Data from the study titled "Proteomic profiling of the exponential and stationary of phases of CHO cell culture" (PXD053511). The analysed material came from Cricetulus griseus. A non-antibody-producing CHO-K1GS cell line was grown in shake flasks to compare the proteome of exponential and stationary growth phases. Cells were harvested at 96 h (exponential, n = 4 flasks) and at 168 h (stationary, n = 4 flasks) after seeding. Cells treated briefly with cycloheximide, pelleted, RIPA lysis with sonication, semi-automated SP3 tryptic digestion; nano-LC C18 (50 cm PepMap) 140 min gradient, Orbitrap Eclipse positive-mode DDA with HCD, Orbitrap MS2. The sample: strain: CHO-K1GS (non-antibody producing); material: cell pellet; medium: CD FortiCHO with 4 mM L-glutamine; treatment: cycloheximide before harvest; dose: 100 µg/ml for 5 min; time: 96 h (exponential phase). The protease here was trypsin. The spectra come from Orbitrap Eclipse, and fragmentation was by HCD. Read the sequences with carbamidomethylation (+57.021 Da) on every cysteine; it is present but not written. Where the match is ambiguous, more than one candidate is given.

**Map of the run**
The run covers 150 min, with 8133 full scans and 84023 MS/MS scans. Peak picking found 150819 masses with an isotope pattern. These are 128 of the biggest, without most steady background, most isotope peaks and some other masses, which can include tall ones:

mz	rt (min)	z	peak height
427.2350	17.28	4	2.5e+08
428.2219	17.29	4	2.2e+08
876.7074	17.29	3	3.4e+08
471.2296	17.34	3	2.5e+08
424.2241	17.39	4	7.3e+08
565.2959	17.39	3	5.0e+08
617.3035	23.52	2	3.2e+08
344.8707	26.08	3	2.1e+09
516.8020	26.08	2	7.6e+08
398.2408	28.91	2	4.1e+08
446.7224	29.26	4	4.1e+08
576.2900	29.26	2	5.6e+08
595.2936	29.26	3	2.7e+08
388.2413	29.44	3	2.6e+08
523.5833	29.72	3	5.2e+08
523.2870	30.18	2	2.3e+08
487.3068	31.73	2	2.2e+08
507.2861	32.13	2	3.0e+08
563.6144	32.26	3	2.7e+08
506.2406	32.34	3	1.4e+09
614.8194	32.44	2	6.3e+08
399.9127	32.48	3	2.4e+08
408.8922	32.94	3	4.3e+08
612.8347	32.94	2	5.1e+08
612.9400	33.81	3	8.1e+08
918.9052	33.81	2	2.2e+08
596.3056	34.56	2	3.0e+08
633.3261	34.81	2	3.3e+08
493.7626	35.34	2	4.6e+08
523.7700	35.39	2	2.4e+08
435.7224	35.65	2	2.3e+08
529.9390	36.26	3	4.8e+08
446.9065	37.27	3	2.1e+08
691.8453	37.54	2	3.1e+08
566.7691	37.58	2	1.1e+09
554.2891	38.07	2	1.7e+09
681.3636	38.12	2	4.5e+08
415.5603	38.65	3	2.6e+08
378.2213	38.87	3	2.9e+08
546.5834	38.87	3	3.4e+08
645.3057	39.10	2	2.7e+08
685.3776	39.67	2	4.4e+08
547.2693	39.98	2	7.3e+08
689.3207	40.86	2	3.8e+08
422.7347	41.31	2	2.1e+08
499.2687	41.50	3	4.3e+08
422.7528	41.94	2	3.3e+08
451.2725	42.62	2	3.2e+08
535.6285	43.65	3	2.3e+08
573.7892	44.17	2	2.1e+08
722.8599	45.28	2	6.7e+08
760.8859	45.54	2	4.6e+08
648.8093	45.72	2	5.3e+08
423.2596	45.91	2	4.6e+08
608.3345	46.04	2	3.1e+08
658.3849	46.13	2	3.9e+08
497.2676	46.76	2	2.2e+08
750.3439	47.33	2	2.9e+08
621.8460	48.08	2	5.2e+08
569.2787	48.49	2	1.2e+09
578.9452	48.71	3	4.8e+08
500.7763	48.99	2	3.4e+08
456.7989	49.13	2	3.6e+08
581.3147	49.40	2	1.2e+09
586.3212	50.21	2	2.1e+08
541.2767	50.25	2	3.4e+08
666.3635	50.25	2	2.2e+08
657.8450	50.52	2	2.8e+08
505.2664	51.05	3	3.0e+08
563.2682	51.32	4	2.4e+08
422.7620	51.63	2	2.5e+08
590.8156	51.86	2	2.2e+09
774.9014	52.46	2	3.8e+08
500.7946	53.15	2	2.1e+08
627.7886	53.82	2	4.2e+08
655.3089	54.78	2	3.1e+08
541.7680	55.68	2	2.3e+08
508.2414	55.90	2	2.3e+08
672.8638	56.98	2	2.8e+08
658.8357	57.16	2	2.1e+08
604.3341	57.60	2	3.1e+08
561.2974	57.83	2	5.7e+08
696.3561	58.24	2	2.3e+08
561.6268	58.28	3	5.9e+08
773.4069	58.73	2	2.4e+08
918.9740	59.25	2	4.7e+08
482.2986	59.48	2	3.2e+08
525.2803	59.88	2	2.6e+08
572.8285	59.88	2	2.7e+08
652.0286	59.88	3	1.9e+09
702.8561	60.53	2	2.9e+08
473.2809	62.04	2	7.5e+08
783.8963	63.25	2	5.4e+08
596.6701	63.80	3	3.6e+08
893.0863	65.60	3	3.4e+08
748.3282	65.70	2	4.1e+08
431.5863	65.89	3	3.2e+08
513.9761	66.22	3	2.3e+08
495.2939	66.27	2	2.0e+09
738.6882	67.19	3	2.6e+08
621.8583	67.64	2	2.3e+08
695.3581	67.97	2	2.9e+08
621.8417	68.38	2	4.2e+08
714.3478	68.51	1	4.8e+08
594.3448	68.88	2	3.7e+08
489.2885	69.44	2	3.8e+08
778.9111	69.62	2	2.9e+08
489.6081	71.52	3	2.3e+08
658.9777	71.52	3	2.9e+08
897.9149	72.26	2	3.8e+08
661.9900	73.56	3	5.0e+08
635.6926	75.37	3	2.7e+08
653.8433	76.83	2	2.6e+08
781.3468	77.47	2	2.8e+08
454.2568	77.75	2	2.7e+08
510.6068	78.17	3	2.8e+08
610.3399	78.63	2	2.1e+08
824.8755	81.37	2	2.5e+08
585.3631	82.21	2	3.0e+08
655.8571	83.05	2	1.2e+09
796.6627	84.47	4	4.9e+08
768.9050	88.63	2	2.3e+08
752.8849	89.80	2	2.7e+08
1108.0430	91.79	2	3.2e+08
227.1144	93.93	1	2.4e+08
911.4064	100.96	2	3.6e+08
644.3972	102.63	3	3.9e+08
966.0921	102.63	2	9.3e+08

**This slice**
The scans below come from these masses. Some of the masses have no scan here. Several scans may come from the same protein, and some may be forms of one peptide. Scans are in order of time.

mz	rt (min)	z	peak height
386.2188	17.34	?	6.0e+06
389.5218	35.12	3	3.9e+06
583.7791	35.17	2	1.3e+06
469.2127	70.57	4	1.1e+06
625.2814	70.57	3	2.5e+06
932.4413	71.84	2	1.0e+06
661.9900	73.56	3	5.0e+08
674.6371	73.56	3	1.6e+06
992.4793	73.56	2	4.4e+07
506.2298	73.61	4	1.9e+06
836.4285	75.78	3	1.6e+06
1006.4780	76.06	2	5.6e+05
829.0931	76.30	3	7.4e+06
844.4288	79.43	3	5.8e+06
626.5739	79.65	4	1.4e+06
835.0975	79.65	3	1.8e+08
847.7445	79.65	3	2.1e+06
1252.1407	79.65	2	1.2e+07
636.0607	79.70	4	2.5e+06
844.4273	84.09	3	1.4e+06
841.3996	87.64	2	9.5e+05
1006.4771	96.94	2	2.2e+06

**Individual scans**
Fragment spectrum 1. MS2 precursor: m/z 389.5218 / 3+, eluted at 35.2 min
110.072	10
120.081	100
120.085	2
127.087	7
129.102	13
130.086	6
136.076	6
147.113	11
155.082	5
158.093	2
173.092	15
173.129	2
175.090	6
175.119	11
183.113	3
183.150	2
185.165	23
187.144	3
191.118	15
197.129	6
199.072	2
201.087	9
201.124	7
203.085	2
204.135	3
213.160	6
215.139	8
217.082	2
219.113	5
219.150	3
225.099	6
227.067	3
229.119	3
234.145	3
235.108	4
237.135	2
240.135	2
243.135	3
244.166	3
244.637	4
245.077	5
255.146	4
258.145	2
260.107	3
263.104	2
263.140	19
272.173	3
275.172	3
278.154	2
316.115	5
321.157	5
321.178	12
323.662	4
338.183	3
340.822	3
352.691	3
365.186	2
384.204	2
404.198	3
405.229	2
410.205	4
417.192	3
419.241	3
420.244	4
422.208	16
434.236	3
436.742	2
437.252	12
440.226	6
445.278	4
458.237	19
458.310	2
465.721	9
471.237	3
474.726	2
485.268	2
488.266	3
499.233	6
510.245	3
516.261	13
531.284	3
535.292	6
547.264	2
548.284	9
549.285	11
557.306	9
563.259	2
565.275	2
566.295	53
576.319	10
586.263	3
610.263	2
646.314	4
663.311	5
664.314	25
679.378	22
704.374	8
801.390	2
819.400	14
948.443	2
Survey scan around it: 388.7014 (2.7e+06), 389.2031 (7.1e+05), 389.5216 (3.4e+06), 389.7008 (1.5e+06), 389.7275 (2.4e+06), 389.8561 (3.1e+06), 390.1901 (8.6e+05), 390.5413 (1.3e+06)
Peak assignments: 147.113 [y1], 234.145 [y2], 321.178 [y3], 458.237 [y4], 557.306 [y5], 704.374 [y6], 352.691 [y6++], 819.400 [y7], 410.205 [y7++], 948.443 [y8], 474.726 [y8++], 510.245 [y9++], 219.113 [b2], 129.102 [y1-H2O], 130.086 [y1-NH3], 440.226 [y4-H2O], 801.390 [y7-H2O], 465.721 [y8-H2O++], 191.118 [a2], 316.115 [AED internal], 384.204 [FVH internal], 471.237 [FVHS internal], 499.233 [DFVH internal], 110.072 [Imm-H], 120.081 [Imm-F]
Sequence: FAEDFVHSSK
Est. probability: 0.99

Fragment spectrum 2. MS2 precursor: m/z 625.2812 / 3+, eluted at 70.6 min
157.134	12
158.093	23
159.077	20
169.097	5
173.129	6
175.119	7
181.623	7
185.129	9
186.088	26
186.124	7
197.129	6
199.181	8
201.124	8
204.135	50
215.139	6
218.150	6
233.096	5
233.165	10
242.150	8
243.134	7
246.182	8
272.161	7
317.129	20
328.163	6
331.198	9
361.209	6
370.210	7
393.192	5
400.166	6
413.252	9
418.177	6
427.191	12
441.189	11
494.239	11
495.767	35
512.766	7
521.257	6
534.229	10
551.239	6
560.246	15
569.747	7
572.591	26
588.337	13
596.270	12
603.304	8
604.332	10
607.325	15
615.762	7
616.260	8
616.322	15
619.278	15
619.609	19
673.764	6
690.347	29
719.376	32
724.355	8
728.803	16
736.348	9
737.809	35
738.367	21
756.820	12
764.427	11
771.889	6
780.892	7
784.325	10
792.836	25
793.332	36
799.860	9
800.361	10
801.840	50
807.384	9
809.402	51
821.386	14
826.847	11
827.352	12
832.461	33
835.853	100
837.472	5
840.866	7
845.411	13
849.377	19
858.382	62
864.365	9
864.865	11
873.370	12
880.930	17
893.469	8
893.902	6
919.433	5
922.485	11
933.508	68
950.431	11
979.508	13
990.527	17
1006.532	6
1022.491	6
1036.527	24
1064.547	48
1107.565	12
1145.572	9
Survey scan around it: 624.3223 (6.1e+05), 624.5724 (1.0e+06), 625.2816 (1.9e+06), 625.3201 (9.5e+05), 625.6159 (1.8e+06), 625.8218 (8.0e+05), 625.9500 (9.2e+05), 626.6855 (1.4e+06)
Peak assignments: 204.135 [y2], 521.257 [y5], 736.348 [y7], 807.384 [y8], 737.809 [y13++], 801.840 [y14++], 858.382 [y15++], 572.591 [y15+++], 893.902 [y16++], 596.270 [y16+++], 159.077 [b2], 272.161 [b3], 186.124 [y2-H2O], 728.803 [y13-H2O++], 792.836 [y14-H2O++], 793.332 [y14-NH3++], 849.377 [y15-H2O++], 619.278 [parent-H2O+++], 619.609 [parent-NH3+++]
Sequence: SALQSINEWASQTTDGK, carrying a calcium ion in place of two protons (+37.947 Da) at an undetermined site
Est. probability: 0.90

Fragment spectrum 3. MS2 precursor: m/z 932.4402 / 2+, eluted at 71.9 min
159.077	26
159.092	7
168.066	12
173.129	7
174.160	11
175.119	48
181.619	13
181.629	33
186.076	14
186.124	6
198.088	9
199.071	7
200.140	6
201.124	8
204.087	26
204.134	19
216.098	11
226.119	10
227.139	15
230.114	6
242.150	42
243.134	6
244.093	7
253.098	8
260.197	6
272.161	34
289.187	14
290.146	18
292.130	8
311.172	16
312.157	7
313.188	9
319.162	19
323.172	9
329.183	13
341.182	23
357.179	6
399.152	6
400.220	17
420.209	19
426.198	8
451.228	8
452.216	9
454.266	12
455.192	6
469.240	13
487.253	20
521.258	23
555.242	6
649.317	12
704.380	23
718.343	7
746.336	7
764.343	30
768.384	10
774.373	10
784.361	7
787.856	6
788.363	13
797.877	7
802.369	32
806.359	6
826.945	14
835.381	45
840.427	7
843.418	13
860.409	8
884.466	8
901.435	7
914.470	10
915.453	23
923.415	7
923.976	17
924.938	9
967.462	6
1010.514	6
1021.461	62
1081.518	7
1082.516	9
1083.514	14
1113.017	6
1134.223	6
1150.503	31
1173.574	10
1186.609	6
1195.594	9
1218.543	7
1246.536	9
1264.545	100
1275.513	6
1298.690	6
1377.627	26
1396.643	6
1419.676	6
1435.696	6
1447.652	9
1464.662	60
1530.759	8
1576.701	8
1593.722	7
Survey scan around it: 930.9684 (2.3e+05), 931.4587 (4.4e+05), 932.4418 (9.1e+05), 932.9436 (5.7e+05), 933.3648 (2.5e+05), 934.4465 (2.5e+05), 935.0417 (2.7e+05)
Compared with scan 2, the neutral mass is about 9.96 Da lighter. Recurring here: that scan's b2, b3, y2 and y5.
Peak assignments: 204.134 [y2], 319.162 [y3], 420.209 [y4], 521.258 [y5], 649.317 [y6], 764.343 [y7], 835.381 [y8], 1021.461 [y9], 1150.503 [y10], 1264.545 [y11], 1377.627 [y12], 1464.662 [y13], 159.077 [b2], 272.161 [b3], 400.220 [b4], 487.253 [b5], 843.418 [b8], 186.124 [y2-H2O], 746.336 [y7-H2O], 1246.536 [y11-H2O], 787.856 [y14-H2O++], 469.240 [b5-H2O], 1083.514 [b10-NH3], 173.129 [SI-CO internal], 198.088 [QS-H2O internal], 201.124 [SI internal], 216.098 [QS internal], 230.114 [QT internal], 242.150 [LQ internal], 244.093 [NE internal], 311.172 [LQS-H2O internal], 313.188 [ALQ internal], 329.183 [LQS internal], 357.179 [INE internal], 159.092 [Imm-W]
Sequence: SALQSINEWAS[Formyl]QTTDGK
Est. probability: 0.90

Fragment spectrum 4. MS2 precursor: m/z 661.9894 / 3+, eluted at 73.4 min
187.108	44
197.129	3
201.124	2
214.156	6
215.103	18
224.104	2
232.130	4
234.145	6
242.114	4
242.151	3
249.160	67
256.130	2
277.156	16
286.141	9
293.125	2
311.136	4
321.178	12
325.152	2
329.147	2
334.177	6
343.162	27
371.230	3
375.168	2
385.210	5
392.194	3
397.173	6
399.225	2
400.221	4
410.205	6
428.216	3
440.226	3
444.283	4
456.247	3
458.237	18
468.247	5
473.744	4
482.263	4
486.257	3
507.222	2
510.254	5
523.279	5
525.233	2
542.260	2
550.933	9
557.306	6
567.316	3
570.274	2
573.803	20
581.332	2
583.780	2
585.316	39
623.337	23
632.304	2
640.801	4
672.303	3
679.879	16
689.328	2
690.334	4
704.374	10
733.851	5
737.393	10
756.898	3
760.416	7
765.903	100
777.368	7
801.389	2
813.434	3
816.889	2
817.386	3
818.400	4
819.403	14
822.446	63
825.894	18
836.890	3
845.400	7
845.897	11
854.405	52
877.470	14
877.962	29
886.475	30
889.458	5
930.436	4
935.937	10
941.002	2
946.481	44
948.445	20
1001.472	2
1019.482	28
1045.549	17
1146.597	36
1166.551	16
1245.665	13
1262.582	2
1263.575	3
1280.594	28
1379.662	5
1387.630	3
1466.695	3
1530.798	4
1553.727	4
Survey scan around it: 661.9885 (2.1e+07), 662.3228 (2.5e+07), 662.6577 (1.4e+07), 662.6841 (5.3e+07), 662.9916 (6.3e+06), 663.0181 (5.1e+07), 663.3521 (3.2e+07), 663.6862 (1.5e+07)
Compared with scan 1, this peptide measures about 817.40 Da heavier. Recurring here: scan 1's y2, y3, y4, y5, y7, y7++ and y8.
Peak assignments: 234.145 [y2], 321.178 [y3], 458.237 [y4], 557.306 [y5], 819.403 [y7], 410.205 [y7++], 948.445 [y8], 1019.482 [y9], 1166.551 [y10], 583.780 [y10++], 640.801 [y11++], 1379.662 [y12], 690.334 [y12++], 1466.695 [y13], 733.851 [y13++], 1553.727 [y14], 777.368 [y14++], 825.894 [y15++], 550.933 [y15+++], 854.405 [y16++], 935.937 [y17++], 277.156 [b2], 334.177 [b3], 818.400 [b8], 1280.594 [b12], 440.226 [y4-H2O], 930.436 [y8-H2O], 1001.472 [y9-H2O], 816.889 [y15-H2O++], 817.386 [y15-NH3++], 845.400 [y16-H2O++], 845.897 [y16-NH3++], 1262.582 [b12-H2O], 249.160 [a2], 224.104 [GPS-H2O internal], 242.114 [GPS internal], 329.147 [GPSS internal], 632.304 [PSSVNF internal], 1263.575 [b12-H2O 13C]
Sequence: LYGPSSVNFAEDFVHSSK
Est. probability: 0.99
Probable co-eluting peptide: DVQIGDIVTVGECRPLSK, charge 3, m/z 662.69; its peaks: 215.103 [b2], 343.162 [b3], 444.283 [y4], 456.247 [b4], 760.416 [y6], 889.458 [y7], 946.481 [y8], 1045.549 [y9], 1146.597 [y10], 1245.665 [y11], 1530.798 [y14]

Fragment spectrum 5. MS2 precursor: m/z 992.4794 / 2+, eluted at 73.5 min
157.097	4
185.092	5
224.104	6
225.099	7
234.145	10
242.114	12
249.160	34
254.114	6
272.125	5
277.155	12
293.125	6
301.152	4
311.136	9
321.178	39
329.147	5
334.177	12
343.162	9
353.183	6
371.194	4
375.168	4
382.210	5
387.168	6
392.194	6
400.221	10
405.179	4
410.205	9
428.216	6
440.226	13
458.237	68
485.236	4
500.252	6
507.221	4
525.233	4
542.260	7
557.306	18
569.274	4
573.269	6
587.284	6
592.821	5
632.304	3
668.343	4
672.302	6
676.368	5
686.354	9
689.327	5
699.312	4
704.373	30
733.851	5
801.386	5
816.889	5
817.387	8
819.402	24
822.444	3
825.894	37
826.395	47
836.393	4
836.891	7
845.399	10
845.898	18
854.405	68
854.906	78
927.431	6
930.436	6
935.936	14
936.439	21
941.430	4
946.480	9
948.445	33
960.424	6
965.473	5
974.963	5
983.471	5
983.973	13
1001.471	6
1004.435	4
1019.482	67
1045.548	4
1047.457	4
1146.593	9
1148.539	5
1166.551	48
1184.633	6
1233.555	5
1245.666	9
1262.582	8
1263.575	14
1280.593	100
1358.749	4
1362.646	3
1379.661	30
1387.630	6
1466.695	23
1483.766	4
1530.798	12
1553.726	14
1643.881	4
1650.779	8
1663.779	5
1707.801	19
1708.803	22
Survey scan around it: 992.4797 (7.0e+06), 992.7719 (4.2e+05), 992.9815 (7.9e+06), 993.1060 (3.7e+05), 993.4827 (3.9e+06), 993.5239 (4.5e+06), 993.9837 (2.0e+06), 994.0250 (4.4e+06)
The same neutral mass as scan 4, in a different charge state and at about the same time. Shared peaks include scan 4's y10, y12, y13, y13++, y14, y15++, y16++ and y17++.
Peak assignments: 234.145 [y2], 321.178 [y3], 458.237 [y4], 557.306 [y5], 819.402 [y7], 948.445 [y8], 1019.482 [y9], 1166.551 [y10], 1379.661 [y12], 1466.695 [y13], 733.851 [y13++], 1553.726 [y14], 1650.779 [y15], 825.894 [y15++], 1707.801 [y16], 854.405 [y16++], 935.936 [y17++], 277.155 [b2], 334.177 [b3], 965.473 [b9], 1280.593 [b12], 1663.779 [b15], 440.226 [y4-H2O], 930.436 [y8-H2O], 1001.471 [y9-H2O], 1362.646 [y12-NH3], 816.889 [y15-H2O++], 817.387 [y15-NH3++], 845.399 [y16-H2O++], 845.898 [y16-NH3++], 927.431 [y17-NH3++], 500.252 [b5-H2O], 587.284 [b6-H2O], 686.354 [b7-H2O], 801.386 [b8-NH3], 1148.539 [b11-NH3], 1262.582 [b12-H2O], 249.160 [a2], 983.471 [parent-H2O++], 983.973 [parent-NH3++], 157.097 [PS-CO internal], 185.092 [PS internal], 224.104 [GPS-H2O internal], 225.099 [HS internal], 242.114 [GPS internal], 254.114 [PSS-H2O internal], 272.125 [PSS internal], 301.152 [SVN internal], 329.147 [GPSS internal], 371.194 [PSSV internal], 405.179 [YGPS internal], 485.236 [PSSVN internal], 632.304 [PSSVNF internal], 826.395 [y15++ 13C], 854.906 [y16++ 13C], 936.439 [y17++ 13C], 1708.803 [y16 13C]
Sequence: LYGPSSVNFAEDFVHSSK
Est. probability: 0.99

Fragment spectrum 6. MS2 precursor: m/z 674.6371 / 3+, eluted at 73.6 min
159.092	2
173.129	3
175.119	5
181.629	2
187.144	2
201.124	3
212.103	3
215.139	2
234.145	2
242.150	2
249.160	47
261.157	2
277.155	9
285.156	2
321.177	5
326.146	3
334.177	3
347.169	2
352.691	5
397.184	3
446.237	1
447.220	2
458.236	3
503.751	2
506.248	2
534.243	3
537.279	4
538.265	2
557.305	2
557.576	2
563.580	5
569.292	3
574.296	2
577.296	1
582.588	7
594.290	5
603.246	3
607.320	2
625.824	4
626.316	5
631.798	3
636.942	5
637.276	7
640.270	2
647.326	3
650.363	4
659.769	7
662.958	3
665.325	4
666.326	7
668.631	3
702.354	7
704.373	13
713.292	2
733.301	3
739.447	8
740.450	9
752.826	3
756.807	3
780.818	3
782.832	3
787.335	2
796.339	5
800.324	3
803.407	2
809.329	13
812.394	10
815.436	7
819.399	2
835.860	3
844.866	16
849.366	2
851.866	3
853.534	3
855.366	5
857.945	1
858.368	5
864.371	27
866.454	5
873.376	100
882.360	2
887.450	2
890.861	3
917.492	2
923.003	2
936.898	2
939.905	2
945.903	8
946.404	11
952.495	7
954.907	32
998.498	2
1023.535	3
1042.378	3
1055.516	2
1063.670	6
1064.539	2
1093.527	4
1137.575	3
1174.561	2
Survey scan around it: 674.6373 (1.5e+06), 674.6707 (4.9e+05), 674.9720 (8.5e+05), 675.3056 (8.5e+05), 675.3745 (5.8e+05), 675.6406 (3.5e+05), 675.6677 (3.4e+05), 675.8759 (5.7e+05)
Against scan 4, the neutral mass is about 37.94 Da heavier. The peaks in common include that scan's b2, b3, y2, y3, y4, y5 and y7. Moved by the same mass, divided by the ion's charge: that scan's y11++ to 659.769, y13++ to 752.826, y14++ to 796.339, y15++ to 844.866, y15+++ to 563.580.
Peak assignments: 234.145 [y2], 321.177 [y3], 458.236 [y4], 557.305 [y5], 352.691 [y6++], 819.399 [y7], 659.769 [y11++], 752.826 [y13++], 796.339 [y14++], 844.866 [y15++], 563.580 [y15+++], 873.376 [y16++], 582.588 [y16+++], 954.907 [y17++], 636.942 [y17+++], 277.155 [b2], 334.177 [b3], 787.335 [y14-H2O++], 835.860 [y15-H2O++], 864.371 [y16-H2O++], 945.903 [y17-H2O++], 946.404 [y17-NH3++], 249.160 [a2], 668.631 [parent-H2O+++], 637.276 [y17+++ 13C]
Sequence: LYGPSSVNFAEDFVHSSK and a calcium ion in place of two protons (+37.947 Da), position not fixed by the fragments
Est. probability: 0.90

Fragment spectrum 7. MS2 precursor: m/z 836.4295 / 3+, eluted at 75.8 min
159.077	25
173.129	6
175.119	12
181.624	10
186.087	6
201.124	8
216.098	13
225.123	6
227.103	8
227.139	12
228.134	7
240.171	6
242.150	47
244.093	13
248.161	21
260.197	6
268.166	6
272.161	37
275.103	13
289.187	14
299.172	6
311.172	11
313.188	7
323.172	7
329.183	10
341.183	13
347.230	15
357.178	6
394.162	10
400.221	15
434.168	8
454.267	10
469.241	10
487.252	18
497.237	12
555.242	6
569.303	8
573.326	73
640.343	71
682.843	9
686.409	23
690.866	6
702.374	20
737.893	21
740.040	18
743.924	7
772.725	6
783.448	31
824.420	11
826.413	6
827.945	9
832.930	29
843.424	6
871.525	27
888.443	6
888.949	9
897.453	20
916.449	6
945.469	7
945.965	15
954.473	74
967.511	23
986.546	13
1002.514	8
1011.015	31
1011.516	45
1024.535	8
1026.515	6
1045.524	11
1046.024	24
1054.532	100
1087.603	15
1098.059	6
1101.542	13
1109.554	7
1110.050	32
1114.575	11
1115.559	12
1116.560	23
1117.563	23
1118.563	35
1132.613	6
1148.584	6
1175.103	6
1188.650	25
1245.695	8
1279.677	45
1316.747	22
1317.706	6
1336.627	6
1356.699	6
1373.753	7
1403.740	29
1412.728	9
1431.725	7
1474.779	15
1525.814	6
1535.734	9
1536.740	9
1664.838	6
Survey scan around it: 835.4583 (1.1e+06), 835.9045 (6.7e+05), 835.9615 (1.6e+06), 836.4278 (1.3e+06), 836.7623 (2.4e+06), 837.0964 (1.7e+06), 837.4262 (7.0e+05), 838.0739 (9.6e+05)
Against scan 2, the neutral mass is about 633.44 Da heavier. Recurring here: scan 2's b2 and b3. Moved by the same mass, divided by the ion's charge: scan 2's y13++ to 1054.532 (y19++ here), y14++ to 1118.563 (y20++ here), y15++ to 1175.103 (y21++ here).
Peak assignments: 248.161 [y2], 347.230 [y3], 573.326 [y5], 686.409 [y6], 871.525 [y8], 986.546 [y9], 1087.603 [y10], 1188.650 [y11], 1403.740 [y13], 702.374 [y13++], 1474.779 [y14], 737.893 [y14++], 1664.838 [y15], 832.930 [y15++], 897.453 [y16++], 954.473 [y17++], 1011.015 [y18++], 1054.532 [y19++], 1118.563 [y20++], 1175.103 [y21++], 159.077 [b2], 272.161 [b3], 400.221 [b4], 487.252 [b5], 843.424 [b8], 824.420 [y15-NH3++], 888.443 [y16-H2O++], 945.469 [y17-H2O++], 945.965 [y17-NH3++], 1045.524 [y19-H2O++], 1046.024 [y19-NH3++], 1109.554 [y20-H2O++], 1110.050 [y20-NH3++], 469.241 [b5-H2O], 173.129 [SI-CO internal], 201.124 [SI internal], 216.098 [QS internal], 227.103 [PE internal], 228.134 [IN internal], 242.150 [LQ internal], 244.093 [NE internal], 311.172 [LQS-H2O internal], 313.188 [ALQ internal], 329.183 [LQS internal], 357.178 [INE internal], 434.168 [NEW[Trp->Kynurenin] internal], 888.949 [y16-H2O++ 13C], 1011.516 [y18++ 13C]
Sequence: SALQSINEW[Trp->Kynurenin]ASQTTDGKLPEVTK
Est. probability: 0.90

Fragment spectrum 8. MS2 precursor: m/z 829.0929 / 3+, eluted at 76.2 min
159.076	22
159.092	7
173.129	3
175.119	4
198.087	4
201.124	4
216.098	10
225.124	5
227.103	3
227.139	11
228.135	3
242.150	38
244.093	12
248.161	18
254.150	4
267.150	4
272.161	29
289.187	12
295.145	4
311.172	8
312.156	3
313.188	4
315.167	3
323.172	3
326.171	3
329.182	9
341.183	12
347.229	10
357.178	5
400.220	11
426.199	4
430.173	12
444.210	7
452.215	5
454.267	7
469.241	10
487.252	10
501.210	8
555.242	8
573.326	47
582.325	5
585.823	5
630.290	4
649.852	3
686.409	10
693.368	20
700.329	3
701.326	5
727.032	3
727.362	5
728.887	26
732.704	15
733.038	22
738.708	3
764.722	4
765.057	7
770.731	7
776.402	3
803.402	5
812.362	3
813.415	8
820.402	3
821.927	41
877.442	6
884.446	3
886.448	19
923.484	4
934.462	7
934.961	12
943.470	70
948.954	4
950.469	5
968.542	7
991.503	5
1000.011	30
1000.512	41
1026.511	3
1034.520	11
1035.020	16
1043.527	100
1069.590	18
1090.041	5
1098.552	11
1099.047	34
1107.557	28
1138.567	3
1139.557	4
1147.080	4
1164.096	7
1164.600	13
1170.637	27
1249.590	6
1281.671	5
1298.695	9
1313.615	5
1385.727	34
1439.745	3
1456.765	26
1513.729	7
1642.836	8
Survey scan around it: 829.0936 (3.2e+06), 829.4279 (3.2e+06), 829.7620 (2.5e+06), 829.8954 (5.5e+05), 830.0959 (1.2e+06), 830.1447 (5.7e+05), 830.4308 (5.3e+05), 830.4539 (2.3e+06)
Relative to scan 7, the neutral mass is about 22.01 Da lighter. Shared peaks include that scan's b2, b3, b4, b5, y2, y3, y5 and y6. Moved by the same mass, divided by the ion's charge: that scan's y15 to 1642.836, y15++ to 821.927, y16++ to 886.448, y17++ to 943.470, y18++ to 1000.011.
Peak assignments: 248.161 [y2], 347.229 [y3], 573.326 [y5], 686.409 [y6], 968.542 [y9], 1069.590 [y10], 1170.637 [y11], 585.823 [y11++], 1298.695 [y12], 649.852 [y12++], 1385.727 [y13], 693.368 [y13++], 1456.765 [y14], 728.887 [y14++], 1642.836 [y15], 821.927 [y15++], 886.448 [y16++], 943.470 [y17++], 1000.011 [y18++], 1043.527 [y19++], 1107.557 [y20++], 738.708 [y20+++], 1164.096 [y21++], 776.402 [y21+++], 159.076 [b2], 272.161 [b3], 400.220 [b4], 487.252 [b5], 1281.671 [y12-NH3], 1439.745 [y14-NH3], 813.415 [y15-NH3++], 877.442 [y16-H2O++], 934.462 [y17-H2O++], 934.961 [y17-NH3++], 991.503 [y18-NH3++], 1034.520 [y19-H2O++], 1035.020 [y19-NH3++], 1098.552 [y20-H2O++], 1099.047 [y20-NH3++], 254.150 [b3-H2O], 469.241 [b5-H2O], 582.325 [b6-H2O], 173.129 [SI-CO internal], 198.087 [QS-H2O internal], 201.124 [SI internal], 216.098 [QS internal], 227.103 [PE internal], 228.135 [IN internal], 242.150 [LQ internal], 244.093 [NE internal], 311.172 [LQS-H2O internal], 313.188 [ALQ internal], 315.167 [SIN internal], 326.171 [PEV internal], 329.182 [LQS internal], 357.178 [INE internal], 430.173 [NEW internal], 444.210 [SINE internal], 501.210 [NEWA internal], 159.092 [Imm-W], 1000.512 [y18++ 13C], 1164.600 [y21++ 13C]
Sequence: SALQSINEWASQTTD[Dehydrated]GKLPEVTK
Est. probability: 0.80
Could also be: SALQSINEWASQTT[Dehydrated]DGKLPEVTK 0.05; other 0.15
Same sequence; the site is what is uncertain.

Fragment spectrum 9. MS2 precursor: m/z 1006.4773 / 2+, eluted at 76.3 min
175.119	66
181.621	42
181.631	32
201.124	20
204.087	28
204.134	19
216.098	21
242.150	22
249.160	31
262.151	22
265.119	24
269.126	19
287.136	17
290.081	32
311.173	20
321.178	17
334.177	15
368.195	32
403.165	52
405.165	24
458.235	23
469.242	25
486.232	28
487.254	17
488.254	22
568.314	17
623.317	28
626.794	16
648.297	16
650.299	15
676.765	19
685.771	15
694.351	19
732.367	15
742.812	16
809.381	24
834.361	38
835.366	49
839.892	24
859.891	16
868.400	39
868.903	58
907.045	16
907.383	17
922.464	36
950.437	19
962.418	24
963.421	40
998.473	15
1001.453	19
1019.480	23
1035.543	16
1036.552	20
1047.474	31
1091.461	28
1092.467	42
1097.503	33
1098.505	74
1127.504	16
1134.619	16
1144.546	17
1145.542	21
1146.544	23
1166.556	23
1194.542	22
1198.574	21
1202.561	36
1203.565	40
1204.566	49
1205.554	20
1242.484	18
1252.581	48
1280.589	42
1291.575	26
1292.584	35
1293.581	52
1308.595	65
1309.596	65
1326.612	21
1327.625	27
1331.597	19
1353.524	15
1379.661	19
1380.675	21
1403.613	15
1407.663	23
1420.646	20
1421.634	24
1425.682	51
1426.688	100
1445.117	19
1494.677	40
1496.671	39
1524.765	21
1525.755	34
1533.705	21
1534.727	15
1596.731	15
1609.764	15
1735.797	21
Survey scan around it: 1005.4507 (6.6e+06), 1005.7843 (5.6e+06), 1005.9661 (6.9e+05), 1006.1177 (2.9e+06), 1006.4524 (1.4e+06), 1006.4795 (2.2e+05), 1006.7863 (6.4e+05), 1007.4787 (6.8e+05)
Peak assignments: 486.232 [y4], 732.367 [y6], 1047.474 [y9], 1194.542 [y10], 1308.595 [y11], 1407.663 [y12], 1494.677 [y13], 839.892 [y15++], 1735.797 [y16], 868.400 [y16++], 334.177 [b3], 1280.589 [b12], 1291.575 [y11-NH3], 859.891 [y16-NH3++], 1019.480 [b10-NH3], 249.160 [a2], 1252.581 [a12], 868.903 [y16++ 13C], 1292.584 [y11-NH3 13C], 1293.581 [y11-NH3 13C2], 1309.596 [y11 13C]
Sequence: LYGPSSVNFAEDFVHSSK[Formyl]
Est. probability: 0.25
Could also be: LYGPSSVNFAEDFVHSS[Formyl]K 0.15; LYGPSSVNFAEDFVHS[Formyl]SK 0.15; LYGPSS[Formyl]VNFAEDFVHSSK 0.05; other 0.40
Same sequence; the site is what is uncertain.

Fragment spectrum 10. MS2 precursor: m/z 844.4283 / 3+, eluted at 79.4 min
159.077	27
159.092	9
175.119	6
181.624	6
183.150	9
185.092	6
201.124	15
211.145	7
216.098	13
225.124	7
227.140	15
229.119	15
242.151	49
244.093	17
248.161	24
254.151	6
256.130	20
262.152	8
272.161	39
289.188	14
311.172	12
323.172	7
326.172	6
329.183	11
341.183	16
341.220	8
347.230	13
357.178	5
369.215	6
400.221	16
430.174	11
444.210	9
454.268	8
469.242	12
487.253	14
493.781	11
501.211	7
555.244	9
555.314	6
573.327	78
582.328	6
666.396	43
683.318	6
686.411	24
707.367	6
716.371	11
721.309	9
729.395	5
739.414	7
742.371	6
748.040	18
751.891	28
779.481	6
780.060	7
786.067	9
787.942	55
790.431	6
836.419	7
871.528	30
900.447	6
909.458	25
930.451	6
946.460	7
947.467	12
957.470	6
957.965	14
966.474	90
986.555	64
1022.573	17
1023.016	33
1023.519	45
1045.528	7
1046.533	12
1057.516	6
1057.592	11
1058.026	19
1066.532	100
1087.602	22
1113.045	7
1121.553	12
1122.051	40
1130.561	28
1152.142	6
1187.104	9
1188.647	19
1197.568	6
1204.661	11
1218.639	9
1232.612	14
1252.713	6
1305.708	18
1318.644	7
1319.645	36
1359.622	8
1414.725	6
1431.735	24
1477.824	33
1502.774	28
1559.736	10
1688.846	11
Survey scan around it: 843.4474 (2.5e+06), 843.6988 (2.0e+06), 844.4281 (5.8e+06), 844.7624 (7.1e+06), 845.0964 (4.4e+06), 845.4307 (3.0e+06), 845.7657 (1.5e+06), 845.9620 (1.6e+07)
Against scan 3, this peptide measures about 667.40 Da heavier. Shared peaks include that scan's b2, b3, b4 and b5. Moved by the same mass: that scan's y2 to 871.528 (y8 here), y3 to 986.555 (y9 here), y4 to 1087.602 (y10 here), y5 to 1188.647 (y11 here), y7 to 1431.735 (y13 here).
Peak assignments: 248.161 [y2], 347.230 [y3], 573.327 [y5], 686.411 [y6], 871.528 [y8], 986.555 [y9], 493.781 [y9++], 1087.602 [y10], 1188.647 [y11], 1431.735 [y13], 716.371 [y13++], 1502.774 [y14], 751.891 [y14++], 1688.846 [y15], 909.458 [y16++], 966.474 [y17++], 1023.016 [y18++], 1066.532 [y19++], 1130.561 [y20++], 1187.104 [y21++], 159.077 [b2], 272.161 [b3], 400.221 [b4], 487.253 [b5], 555.314 [y5-H2O], 707.367 [y13-H2O++], 836.419 [y15-NH3++], 900.447 [y16-H2O++], 957.470 [y17-H2O++], 957.965 [y17-NH3++], 1058.026 [y19-NH3++], 1121.553 [y20-H2O++], 1122.051 [y20-NH3++], 254.151 [b3-H2O], 469.242 [b5-H2O], 582.328 [b6-H2O], 1197.568 [b11-H2O], 183.150 [LP-CO internal], 201.124 [SI internal], 211.145 [LP internal], 216.098 [QS internal], 229.119 [EV internal], 242.151 [LQ internal], 244.093 [NE internal], 311.172 [LQS-H2O internal], 326.172 [PEV internal], 329.183 [LQS internal], 357.178 [INE internal], 430.174 [NEW internal], 444.210 [SINE internal], 501.211 [NEWA internal], 159.092 [Imm-W], 1023.519 [y18++ 13C]
Sequence: SALQSINEWAS[Formyl]QTTDGKLPEVTK
Est. probability: 0.90

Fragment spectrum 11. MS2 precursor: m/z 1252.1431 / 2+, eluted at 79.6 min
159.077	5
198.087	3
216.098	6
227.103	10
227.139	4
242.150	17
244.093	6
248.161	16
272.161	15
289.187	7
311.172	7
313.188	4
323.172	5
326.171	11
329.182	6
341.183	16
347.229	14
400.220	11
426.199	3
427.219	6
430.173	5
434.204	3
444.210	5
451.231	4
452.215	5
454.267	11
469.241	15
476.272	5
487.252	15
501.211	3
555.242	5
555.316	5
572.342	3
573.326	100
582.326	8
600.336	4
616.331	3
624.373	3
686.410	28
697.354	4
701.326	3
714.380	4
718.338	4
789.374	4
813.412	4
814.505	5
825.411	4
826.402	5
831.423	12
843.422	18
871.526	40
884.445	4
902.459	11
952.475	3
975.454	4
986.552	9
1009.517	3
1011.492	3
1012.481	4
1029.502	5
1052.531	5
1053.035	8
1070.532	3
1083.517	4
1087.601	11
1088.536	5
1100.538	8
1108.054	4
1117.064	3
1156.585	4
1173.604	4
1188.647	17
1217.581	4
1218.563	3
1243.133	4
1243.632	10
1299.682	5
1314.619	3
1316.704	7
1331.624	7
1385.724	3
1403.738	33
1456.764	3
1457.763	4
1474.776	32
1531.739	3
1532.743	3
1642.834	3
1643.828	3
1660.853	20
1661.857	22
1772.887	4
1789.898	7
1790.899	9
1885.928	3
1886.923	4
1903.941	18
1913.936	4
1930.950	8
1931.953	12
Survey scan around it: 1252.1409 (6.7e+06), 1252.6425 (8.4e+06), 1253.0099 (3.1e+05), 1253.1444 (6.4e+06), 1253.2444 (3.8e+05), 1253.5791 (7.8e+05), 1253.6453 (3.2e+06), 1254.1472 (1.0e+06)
Against scan 7, this peptide measures about 4.00 Da lighter. Shared peaks include that scan's y5, y6, y8, y9, y10, y11, y13 and y14. Shifted by that mass, divided by the ion's charge: scan 7's y15 to 1660.853, y17++ to 952.475, y19++ to 1052.531.
Peak assignments: 248.161 [y2], 347.229 [y3], 476.272 [y4], 573.326 [y5], 686.410 [y6], 814.505 [y7], 871.526 [y8], 986.552 [y9], 1087.601 [y10], 1188.647 [y11], 1316.704 [y12], 1403.738 [y13], 1474.776 [y14], 1660.853 [y15], 1789.898 [y16], 1903.941 [y17], 952.475 [y17++], 1052.531 [y19++], 159.077 [b2], 272.161 [b3], 400.220 [b4], 487.252 [b5], 600.336 [b6], 714.380 [b7], 843.422 [b8], 1029.502 [b9], 1100.538 [b10], 1930.950 [b18], 555.316 [y5-H2O], 1299.682 [y12-NH3], 1385.724 [y13-H2O], 1456.764 [y14-H2O], 1642.834 [y15-H2O], 1643.828 [y15-NH3], 1772.887 [y16-NH3], 1885.928 [y17-H2O], 1886.923 [y17-NH3], 1108.054 [y20-NH3++], 469.241 [b5-H2O], 582.326 [b6-H2O], 697.354 [b7-NH3], 825.411 [b8-H2O], 826.402 [b8-NH3], 1011.492 [b9-H2O], 1012.481 [b9-NH3], 1083.517 [b10-NH3], 1913.936 [b18-NH3], 572.342 [a6], 1243.133 [parent-H2O++], 1243.632 [parent-NH3++], 198.087 [QS-H2O internal], 216.098 [QS internal], 227.103 [PE internal], 242.150 [LQ internal], 244.093 [NE internal], 311.172 [LQS-H2O internal], 313.188 [ALQ internal], 326.171 [PEV internal], 329.182 [LQS internal], 427.219 [PEVT internal], 430.173 [NEW internal], 444.210 [SINE internal], 501.211 [NEWA internal], 1053.035 [y19++ 13C], 1457.763 [y14-H2O 13C], 1661.857 [y15 13C], 1790.899 [y16 13C], 1931.953 [b18 13C]
Sequence: SALQSINEWASQTTDGKLPEVTK
Est. probability: 0.99

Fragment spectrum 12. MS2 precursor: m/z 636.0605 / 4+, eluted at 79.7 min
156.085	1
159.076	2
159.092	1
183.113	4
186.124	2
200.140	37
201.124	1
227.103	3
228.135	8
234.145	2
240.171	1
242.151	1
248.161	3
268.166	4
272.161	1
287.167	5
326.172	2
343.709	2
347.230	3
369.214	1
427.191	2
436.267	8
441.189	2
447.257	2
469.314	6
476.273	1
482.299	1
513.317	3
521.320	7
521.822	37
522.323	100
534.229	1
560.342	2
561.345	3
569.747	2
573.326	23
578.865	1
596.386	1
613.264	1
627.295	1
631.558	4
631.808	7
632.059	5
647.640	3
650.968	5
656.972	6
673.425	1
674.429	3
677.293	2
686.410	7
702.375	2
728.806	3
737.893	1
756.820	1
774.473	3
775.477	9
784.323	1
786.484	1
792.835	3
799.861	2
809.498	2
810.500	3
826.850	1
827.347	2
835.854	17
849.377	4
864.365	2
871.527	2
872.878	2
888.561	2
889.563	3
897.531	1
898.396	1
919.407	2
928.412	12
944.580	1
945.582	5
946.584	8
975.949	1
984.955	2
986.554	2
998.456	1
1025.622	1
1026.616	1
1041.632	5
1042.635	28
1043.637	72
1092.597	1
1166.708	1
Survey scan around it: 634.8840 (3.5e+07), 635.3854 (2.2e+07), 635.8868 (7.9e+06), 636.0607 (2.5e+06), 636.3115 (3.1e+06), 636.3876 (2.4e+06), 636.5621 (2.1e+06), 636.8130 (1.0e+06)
Relative to scan 11, this peptide measures about 37.94 Da heavier. The peaks in common include scan 11's b3, y2, y3, y4, y5, y6, y8 and y9.
Peak assignments: 248.161 [y2], 347.230 [y3], 476.273 [y4], 573.326 [y5], 287.167 [y5++], 686.410 [y6], 343.709 [y6++], 871.527 [y8], 436.267 [y8++], 986.554 [y9], 702.375 [y13++], 737.893 [y14++], 159.076 [b2], 272.161 [b3], 928.412 [b17++], 984.955 [b18++], 919.407 [b17-H2O++], 975.949 [b18-H2O++], 631.558 [parent-H2O++++], 631.808 [parent-NH3++++], 159.092 [Imm-W], 632.059 [parent-NH3++++ 13C]
Sequence: SALQSINEWASQTTDGKLPEVTK + a calcium ion in place of two protons (+37.947 Da) (site open)
Est. probability: 0.90

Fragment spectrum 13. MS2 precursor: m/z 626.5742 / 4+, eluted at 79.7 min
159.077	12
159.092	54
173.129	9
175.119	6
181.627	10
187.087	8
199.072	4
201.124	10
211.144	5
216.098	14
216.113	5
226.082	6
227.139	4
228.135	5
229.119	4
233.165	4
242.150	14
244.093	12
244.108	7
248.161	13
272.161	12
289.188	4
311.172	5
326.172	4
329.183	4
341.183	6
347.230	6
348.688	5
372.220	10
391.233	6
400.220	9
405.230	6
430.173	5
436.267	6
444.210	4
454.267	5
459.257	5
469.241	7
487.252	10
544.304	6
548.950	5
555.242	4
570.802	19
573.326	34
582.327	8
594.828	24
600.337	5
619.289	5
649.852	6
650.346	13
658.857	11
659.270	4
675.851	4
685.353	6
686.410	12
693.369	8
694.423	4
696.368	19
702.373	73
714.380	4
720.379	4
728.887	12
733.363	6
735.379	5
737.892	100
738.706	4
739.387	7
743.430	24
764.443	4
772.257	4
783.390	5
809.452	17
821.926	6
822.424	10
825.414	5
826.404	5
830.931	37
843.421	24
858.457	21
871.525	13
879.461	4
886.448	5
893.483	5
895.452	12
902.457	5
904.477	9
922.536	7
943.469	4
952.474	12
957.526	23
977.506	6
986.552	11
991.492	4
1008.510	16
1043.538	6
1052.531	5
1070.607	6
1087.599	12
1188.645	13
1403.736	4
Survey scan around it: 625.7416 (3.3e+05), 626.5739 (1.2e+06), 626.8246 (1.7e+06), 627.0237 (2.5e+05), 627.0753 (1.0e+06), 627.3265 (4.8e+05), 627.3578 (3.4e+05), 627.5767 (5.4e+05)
Same neutral mass as scan 11, in a different charge state and at about the same time. The peaks in common include scan 11's y6, y8, y9, y10, y11, y13, y17++ and y19++.
Peak assignments: 248.161 [y2], 347.230 [y3], 573.326 [y5], 686.410 [y6], 871.525 [y8], 436.267 [y8++], 986.552 [y9], 1087.599 [y10], 544.304 [y10++], 1188.645 [y11], 594.828 [y11++], 658.857 [y12++], 1403.736 [y13], 702.373 [y13++], 737.892 [y14++], 830.931 [y15++], 895.452 [y16++], 952.474 [y17++], 1052.531 [y19++], 159.077 [b2], 272.161 [b3], 400.220 [b4], 487.252 [b5], 600.337 [b6], 714.380 [b7], 843.421 [b8], 649.852 [y12-H2O++], 650.346 [y12-NH3++], 693.369 [y13-H2O++], 728.887 [y14-H2O++], 821.926 [y15-H2O++], 822.424 [y15-NH3++], 886.448 [y16-H2O++], 943.469 [y17-H2O++], 469.241 [b5-H2O], 582.327 [b6-H2O], 696.368 [b7-H2O], 825.414 [b8-H2O], 459.257 [a5], 173.129 [SI-CO internal], 201.124 [SI internal], 211.144 [LP internal], 216.098 [QS internal], 226.082 [NE-H2O internal], 228.135 [IN internal], 229.119 [EV internal], 242.150 [LQ internal], 244.093 [NE internal], 311.172 [LQS-H2O internal], 326.172 [PEV internal], 329.183 [LQS internal], 430.173 [NEW internal], 444.210 [SINE internal], 159.092 [Imm-W]
Sequence: SALQSINEWASQTTDGKLPEVTK
Est. probability: 0.99

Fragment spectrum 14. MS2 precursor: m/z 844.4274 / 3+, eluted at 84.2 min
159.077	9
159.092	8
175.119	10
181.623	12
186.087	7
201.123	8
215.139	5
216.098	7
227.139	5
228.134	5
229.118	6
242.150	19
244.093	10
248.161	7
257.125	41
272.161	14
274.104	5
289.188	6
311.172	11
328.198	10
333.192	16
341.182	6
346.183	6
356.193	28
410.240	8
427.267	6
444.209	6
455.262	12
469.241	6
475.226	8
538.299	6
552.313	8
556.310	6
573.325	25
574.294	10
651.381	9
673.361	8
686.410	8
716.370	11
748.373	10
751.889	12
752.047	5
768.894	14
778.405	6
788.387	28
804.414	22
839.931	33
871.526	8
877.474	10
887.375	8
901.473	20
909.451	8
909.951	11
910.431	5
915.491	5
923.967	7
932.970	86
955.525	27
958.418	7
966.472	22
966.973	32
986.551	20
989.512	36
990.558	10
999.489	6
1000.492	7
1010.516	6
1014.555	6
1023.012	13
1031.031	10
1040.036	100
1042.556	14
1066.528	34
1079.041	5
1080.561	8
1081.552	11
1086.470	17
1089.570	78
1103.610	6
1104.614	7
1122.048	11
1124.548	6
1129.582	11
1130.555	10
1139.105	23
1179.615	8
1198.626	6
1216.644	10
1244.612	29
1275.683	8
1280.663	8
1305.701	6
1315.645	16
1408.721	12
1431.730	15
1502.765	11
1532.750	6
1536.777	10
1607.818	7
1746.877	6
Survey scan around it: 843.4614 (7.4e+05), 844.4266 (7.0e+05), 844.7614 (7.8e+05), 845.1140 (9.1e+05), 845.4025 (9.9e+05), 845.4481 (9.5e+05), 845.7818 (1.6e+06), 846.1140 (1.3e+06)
Peak assignments: 248.161 [y2], 573.325 [y5], 686.410 [y6], 871.526 [y8], 986.551 [y9], 1216.644 [y11], 1431.730 [y13], 716.370 [y13++], 1502.765 [y14], 751.889 [y14++], 909.451 [y16++], 966.472 [y17++], 1023.012 [y18++], 1066.528 [y19++], 1130.555 [y20++], 159.077 [b2], 272.161 [b3], 1198.626 [y11-H2O], 1122.048 [y20-NH3++], 469.241 [b5-H2O], 274.104 [TDG internal], 444.209 [SINE internal], 159.092 [Imm-W], 909.951 [y16++ 13C], 966.973 [y17++ 13C]
Sequence: SALQSINEWASQT[Formyl]TDGKLPEVTK
Est. probability: 0.45
Could also be: SALQSINEWASQTT[Formyl]DGKLPEVTK 0.45
Same sequence; the site is what is uncertain.

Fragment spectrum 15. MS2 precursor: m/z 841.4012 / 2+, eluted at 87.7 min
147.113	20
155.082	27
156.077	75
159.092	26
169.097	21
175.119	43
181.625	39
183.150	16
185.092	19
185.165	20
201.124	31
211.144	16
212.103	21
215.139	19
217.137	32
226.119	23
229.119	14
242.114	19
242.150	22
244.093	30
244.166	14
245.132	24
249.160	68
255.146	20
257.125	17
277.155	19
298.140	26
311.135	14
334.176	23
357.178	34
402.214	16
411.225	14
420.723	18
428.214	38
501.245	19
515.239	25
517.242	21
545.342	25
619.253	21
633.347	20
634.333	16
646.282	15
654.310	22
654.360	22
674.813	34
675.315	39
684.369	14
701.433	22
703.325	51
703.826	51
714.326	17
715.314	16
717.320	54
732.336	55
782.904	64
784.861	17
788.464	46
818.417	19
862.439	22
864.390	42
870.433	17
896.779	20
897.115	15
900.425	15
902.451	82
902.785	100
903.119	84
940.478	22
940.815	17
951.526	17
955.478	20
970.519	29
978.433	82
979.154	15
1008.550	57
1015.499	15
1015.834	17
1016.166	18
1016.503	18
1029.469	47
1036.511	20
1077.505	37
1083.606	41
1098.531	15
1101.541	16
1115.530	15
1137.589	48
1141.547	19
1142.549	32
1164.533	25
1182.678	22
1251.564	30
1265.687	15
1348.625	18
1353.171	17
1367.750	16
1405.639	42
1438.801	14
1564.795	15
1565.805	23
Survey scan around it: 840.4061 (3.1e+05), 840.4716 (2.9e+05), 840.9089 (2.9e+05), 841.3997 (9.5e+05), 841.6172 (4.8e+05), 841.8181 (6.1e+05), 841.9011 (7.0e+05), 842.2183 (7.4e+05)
Compared with scan 5, this peptide measures about 302.16 Da lighter. Recurring here: scan 5's b2 and b3. Shifted by that mass: scan 5's y4 to 156.077 (y1 here), y5 to 255.146 (y2 here), y7 to 517.242 (y4 here), y8 to 646.282 (y5 here), y9 to 717.320 (y6 here).
Peak assignments: 156.077 [y1], 255.146 [y2], 402.214 [y3], 517.242 [y4], 646.282 [y5], 717.320 [y6], 864.390 [y7], 978.433 [y8], 1077.505 [y9], 1164.533 [y10], 1251.564 [y11], 1348.625 [y12], 674.813 [y12++], 1405.639 [y13], 703.325 [y13++], 784.861 [y14++], 277.155 [b2], 334.176 [b3], 1036.511 [b10], 249.160 [a2], 242.114 [GPS internal], 675.315 [y12++ 13C], 703.826 [y13++ 13C]
Sequence: LYGPSSVNFAEDFVH
Est. probability: 0.99

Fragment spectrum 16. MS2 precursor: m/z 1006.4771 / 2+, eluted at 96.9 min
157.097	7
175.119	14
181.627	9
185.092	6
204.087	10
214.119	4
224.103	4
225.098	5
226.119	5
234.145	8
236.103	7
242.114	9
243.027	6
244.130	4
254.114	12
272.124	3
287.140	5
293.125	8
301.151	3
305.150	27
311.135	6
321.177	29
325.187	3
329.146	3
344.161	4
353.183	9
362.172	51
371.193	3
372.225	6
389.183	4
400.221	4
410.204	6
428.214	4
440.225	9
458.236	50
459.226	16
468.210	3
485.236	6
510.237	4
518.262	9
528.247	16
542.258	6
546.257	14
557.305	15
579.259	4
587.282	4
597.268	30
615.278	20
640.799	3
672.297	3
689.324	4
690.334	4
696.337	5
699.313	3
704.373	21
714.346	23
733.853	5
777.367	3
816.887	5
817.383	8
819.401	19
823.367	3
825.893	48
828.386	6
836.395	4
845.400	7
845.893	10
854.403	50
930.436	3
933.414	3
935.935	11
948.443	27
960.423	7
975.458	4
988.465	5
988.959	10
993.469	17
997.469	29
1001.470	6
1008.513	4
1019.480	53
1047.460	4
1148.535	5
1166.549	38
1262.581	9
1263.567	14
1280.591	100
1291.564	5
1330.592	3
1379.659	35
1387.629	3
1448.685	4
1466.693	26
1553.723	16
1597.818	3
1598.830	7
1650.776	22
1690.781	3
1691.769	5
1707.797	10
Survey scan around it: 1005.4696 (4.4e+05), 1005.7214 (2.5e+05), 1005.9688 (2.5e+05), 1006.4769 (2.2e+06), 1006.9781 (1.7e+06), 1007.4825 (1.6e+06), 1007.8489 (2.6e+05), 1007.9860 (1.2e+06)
Relative to scan 4, the neutral mass is about 27.99 Da heavier. Shared peaks include that scan's y12++, y13, y13++, y14, y14++, y15++, y16++ and y17++. Shifted by that mass: that scan's b2 to 305.150, b3 to 362.172.
Peak assignments: 234.145 [y2], 321.177 [y3], 458.236 [y4], 557.305 [y5], 704.373 [y6], 819.401 [y7], 948.443 [y8], 1019.480 [y9], 1166.549 [y10], 1280.591 [y11], 640.799 [y11++], 1379.659 [y12], 690.334 [y12++], 1466.693 [y13], 733.853 [y13++], 1553.723 [y14], 777.367 [y14++], 1650.776 [y15], 825.893 [y15++], 1707.797 [y16], 854.403 [y16++], 935.935 [y17++], 305.150 [b2], 362.172 [b3], 459.226 [b4], 546.257 [b5], 993.469 [b9], 1691.769 [b15], 933.414 [b17++], 440.225 [y4-H2O], 930.436 [y8-H2O], 1001.470 [y9-H2O], 1148.535 [y10-H2O], 1262.581 [y11-H2O], 1263.567 [y11-NH3], 1448.685 [y13-H2O], 816.887 [y15-H2O++], 817.383 [y15-NH3++], 1690.781 [y16-NH3], 845.400 [y16-H2O++], 845.893 [y16-NH3++], 287.140 [b2-H2O], 344.161 [b3-H2O], 528.247 [b5-H2O], 615.278 [b6-H2O], 714.346 [b7-H2O], 828.386 [b8-H2O], 975.458 [b9-H2O], 518.262 [a5], 997.469 [parent-H2O++], 157.097 [PS-CO internal], 185.092 [PS internal], 214.119 [VN internal], 224.103 [GPS-H2O internal], 225.098 [HS internal], 242.114 [GPS internal], 254.114 [PSS-H2O internal], 272.124 [PSS internal], 301.151 [SVN internal], 329.146 [GPSS internal], 371.193 [PSSV internal], 485.236 [PSSVN internal]
Sequence: [Formyl]-LYGPSSVNFAEDFVHSSK
Est. probability: 0.85
Could also be: other 0.15

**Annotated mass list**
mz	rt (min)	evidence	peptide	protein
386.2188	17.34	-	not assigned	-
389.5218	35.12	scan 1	FAEDFVHSSK	Serpin H1 (G3IDD4)
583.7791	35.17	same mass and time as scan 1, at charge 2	FAEDFVHSSK	Serpin H1 (G3IDD4)
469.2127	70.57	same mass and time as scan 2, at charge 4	SALQSINEWASQTTDGK and a calcium ion in place of two protons (+37.947 Da), position not fixed by the fragments	Serpin H1 (G3IDD4)
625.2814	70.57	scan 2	SALQSINEWASQTTDGK with a calcium ion in place of two protons (+37.947 Da); the site is not settled	Serpin H1 (G3IDD4)
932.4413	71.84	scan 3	SALQSINEWAS[Formyl]QTTDGK	Serpin H1 (G3IDD4)
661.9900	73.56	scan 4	LYGPSSVNFAEDFVHSSK	Serpin H1 (G3IDD4)
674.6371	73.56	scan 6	LYGPSSVNFAEDFVHSSK with a calcium ion in place of two protons (+37.947 Da); the site is not settled	Serpin H1 (G3IDD4)
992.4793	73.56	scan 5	LYGPSSVNFAEDFVHSSK	Serpin H1 (G3IDD4)
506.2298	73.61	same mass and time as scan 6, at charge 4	LYGPSSVNFAEDFVHSSK and a calcium ion in place of two protons (+37.947 Da), position not fixed by the fragments	Serpin H1 (G3IDD4)
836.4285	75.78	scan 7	SALQSINEW[Trp->Kynurenin]ASQTTDGKLPEVTK	Serpin H1 (G3IDD4)
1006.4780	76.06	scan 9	LYGPSSVNFAEDFVHSSK[Formyl] (only a guess)	Serpin H1 (G3IDD4), if the peptide is right
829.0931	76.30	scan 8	SALQSINEWASQTTD[Dehydrated]GKLPEVTK (site uncertain)	Serpin H1 (G3IDD4)
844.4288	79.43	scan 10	SALQSINEWAS[Formyl]QTTDGKLPEVTK	Serpin H1 (G3IDD4)
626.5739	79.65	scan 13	SALQSINEWASQTTDGKLPEVTK	Serpin H1 (G3IDD4)
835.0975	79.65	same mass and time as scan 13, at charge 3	SALQSINEWASQTTDGKLPEVTK	Serpin H1 (G3IDD4)
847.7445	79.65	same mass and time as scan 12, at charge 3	SALQSINEWASQTTDGKLPEVTK with a calcium ion in place of two protons (+37.947 Da) (unlocalised)	Serpin H1 (G3IDD4)
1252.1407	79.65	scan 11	SALQSINEWASQTTDGKLPEVTK	Serpin H1 (G3IDD4)
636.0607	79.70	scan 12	SALQSINEWASQTTDGKLPEVTK, carrying a calcium ion in place of two protons (+37.947 Da) at an undetermined site	Serpin H1 (G3IDD4)
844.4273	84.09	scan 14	SALQSINEWASQT[Formyl]TDGKLPEVTK (site uncertain)	Serpin H1 (G3IDD4)
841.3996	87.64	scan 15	LYGPSSVNFAEDFVH	Serpin H1 (G3IDD4)
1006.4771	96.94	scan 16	[Formyl]-LYGPSSVNFAEDFVHSSK	Serpin H1 (G3IDD4)

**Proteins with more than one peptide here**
- Scans 1, 2, 3, 4, 5, 6, 7, 8, 10, 11, 12, 13, 14, 15 and 16: 5 peptides of Serpin H1 (I79_021710, G3IDD4). These scans cover residues 133-150 and 167-189 of its 417 residues. Scan 9 may belong here too.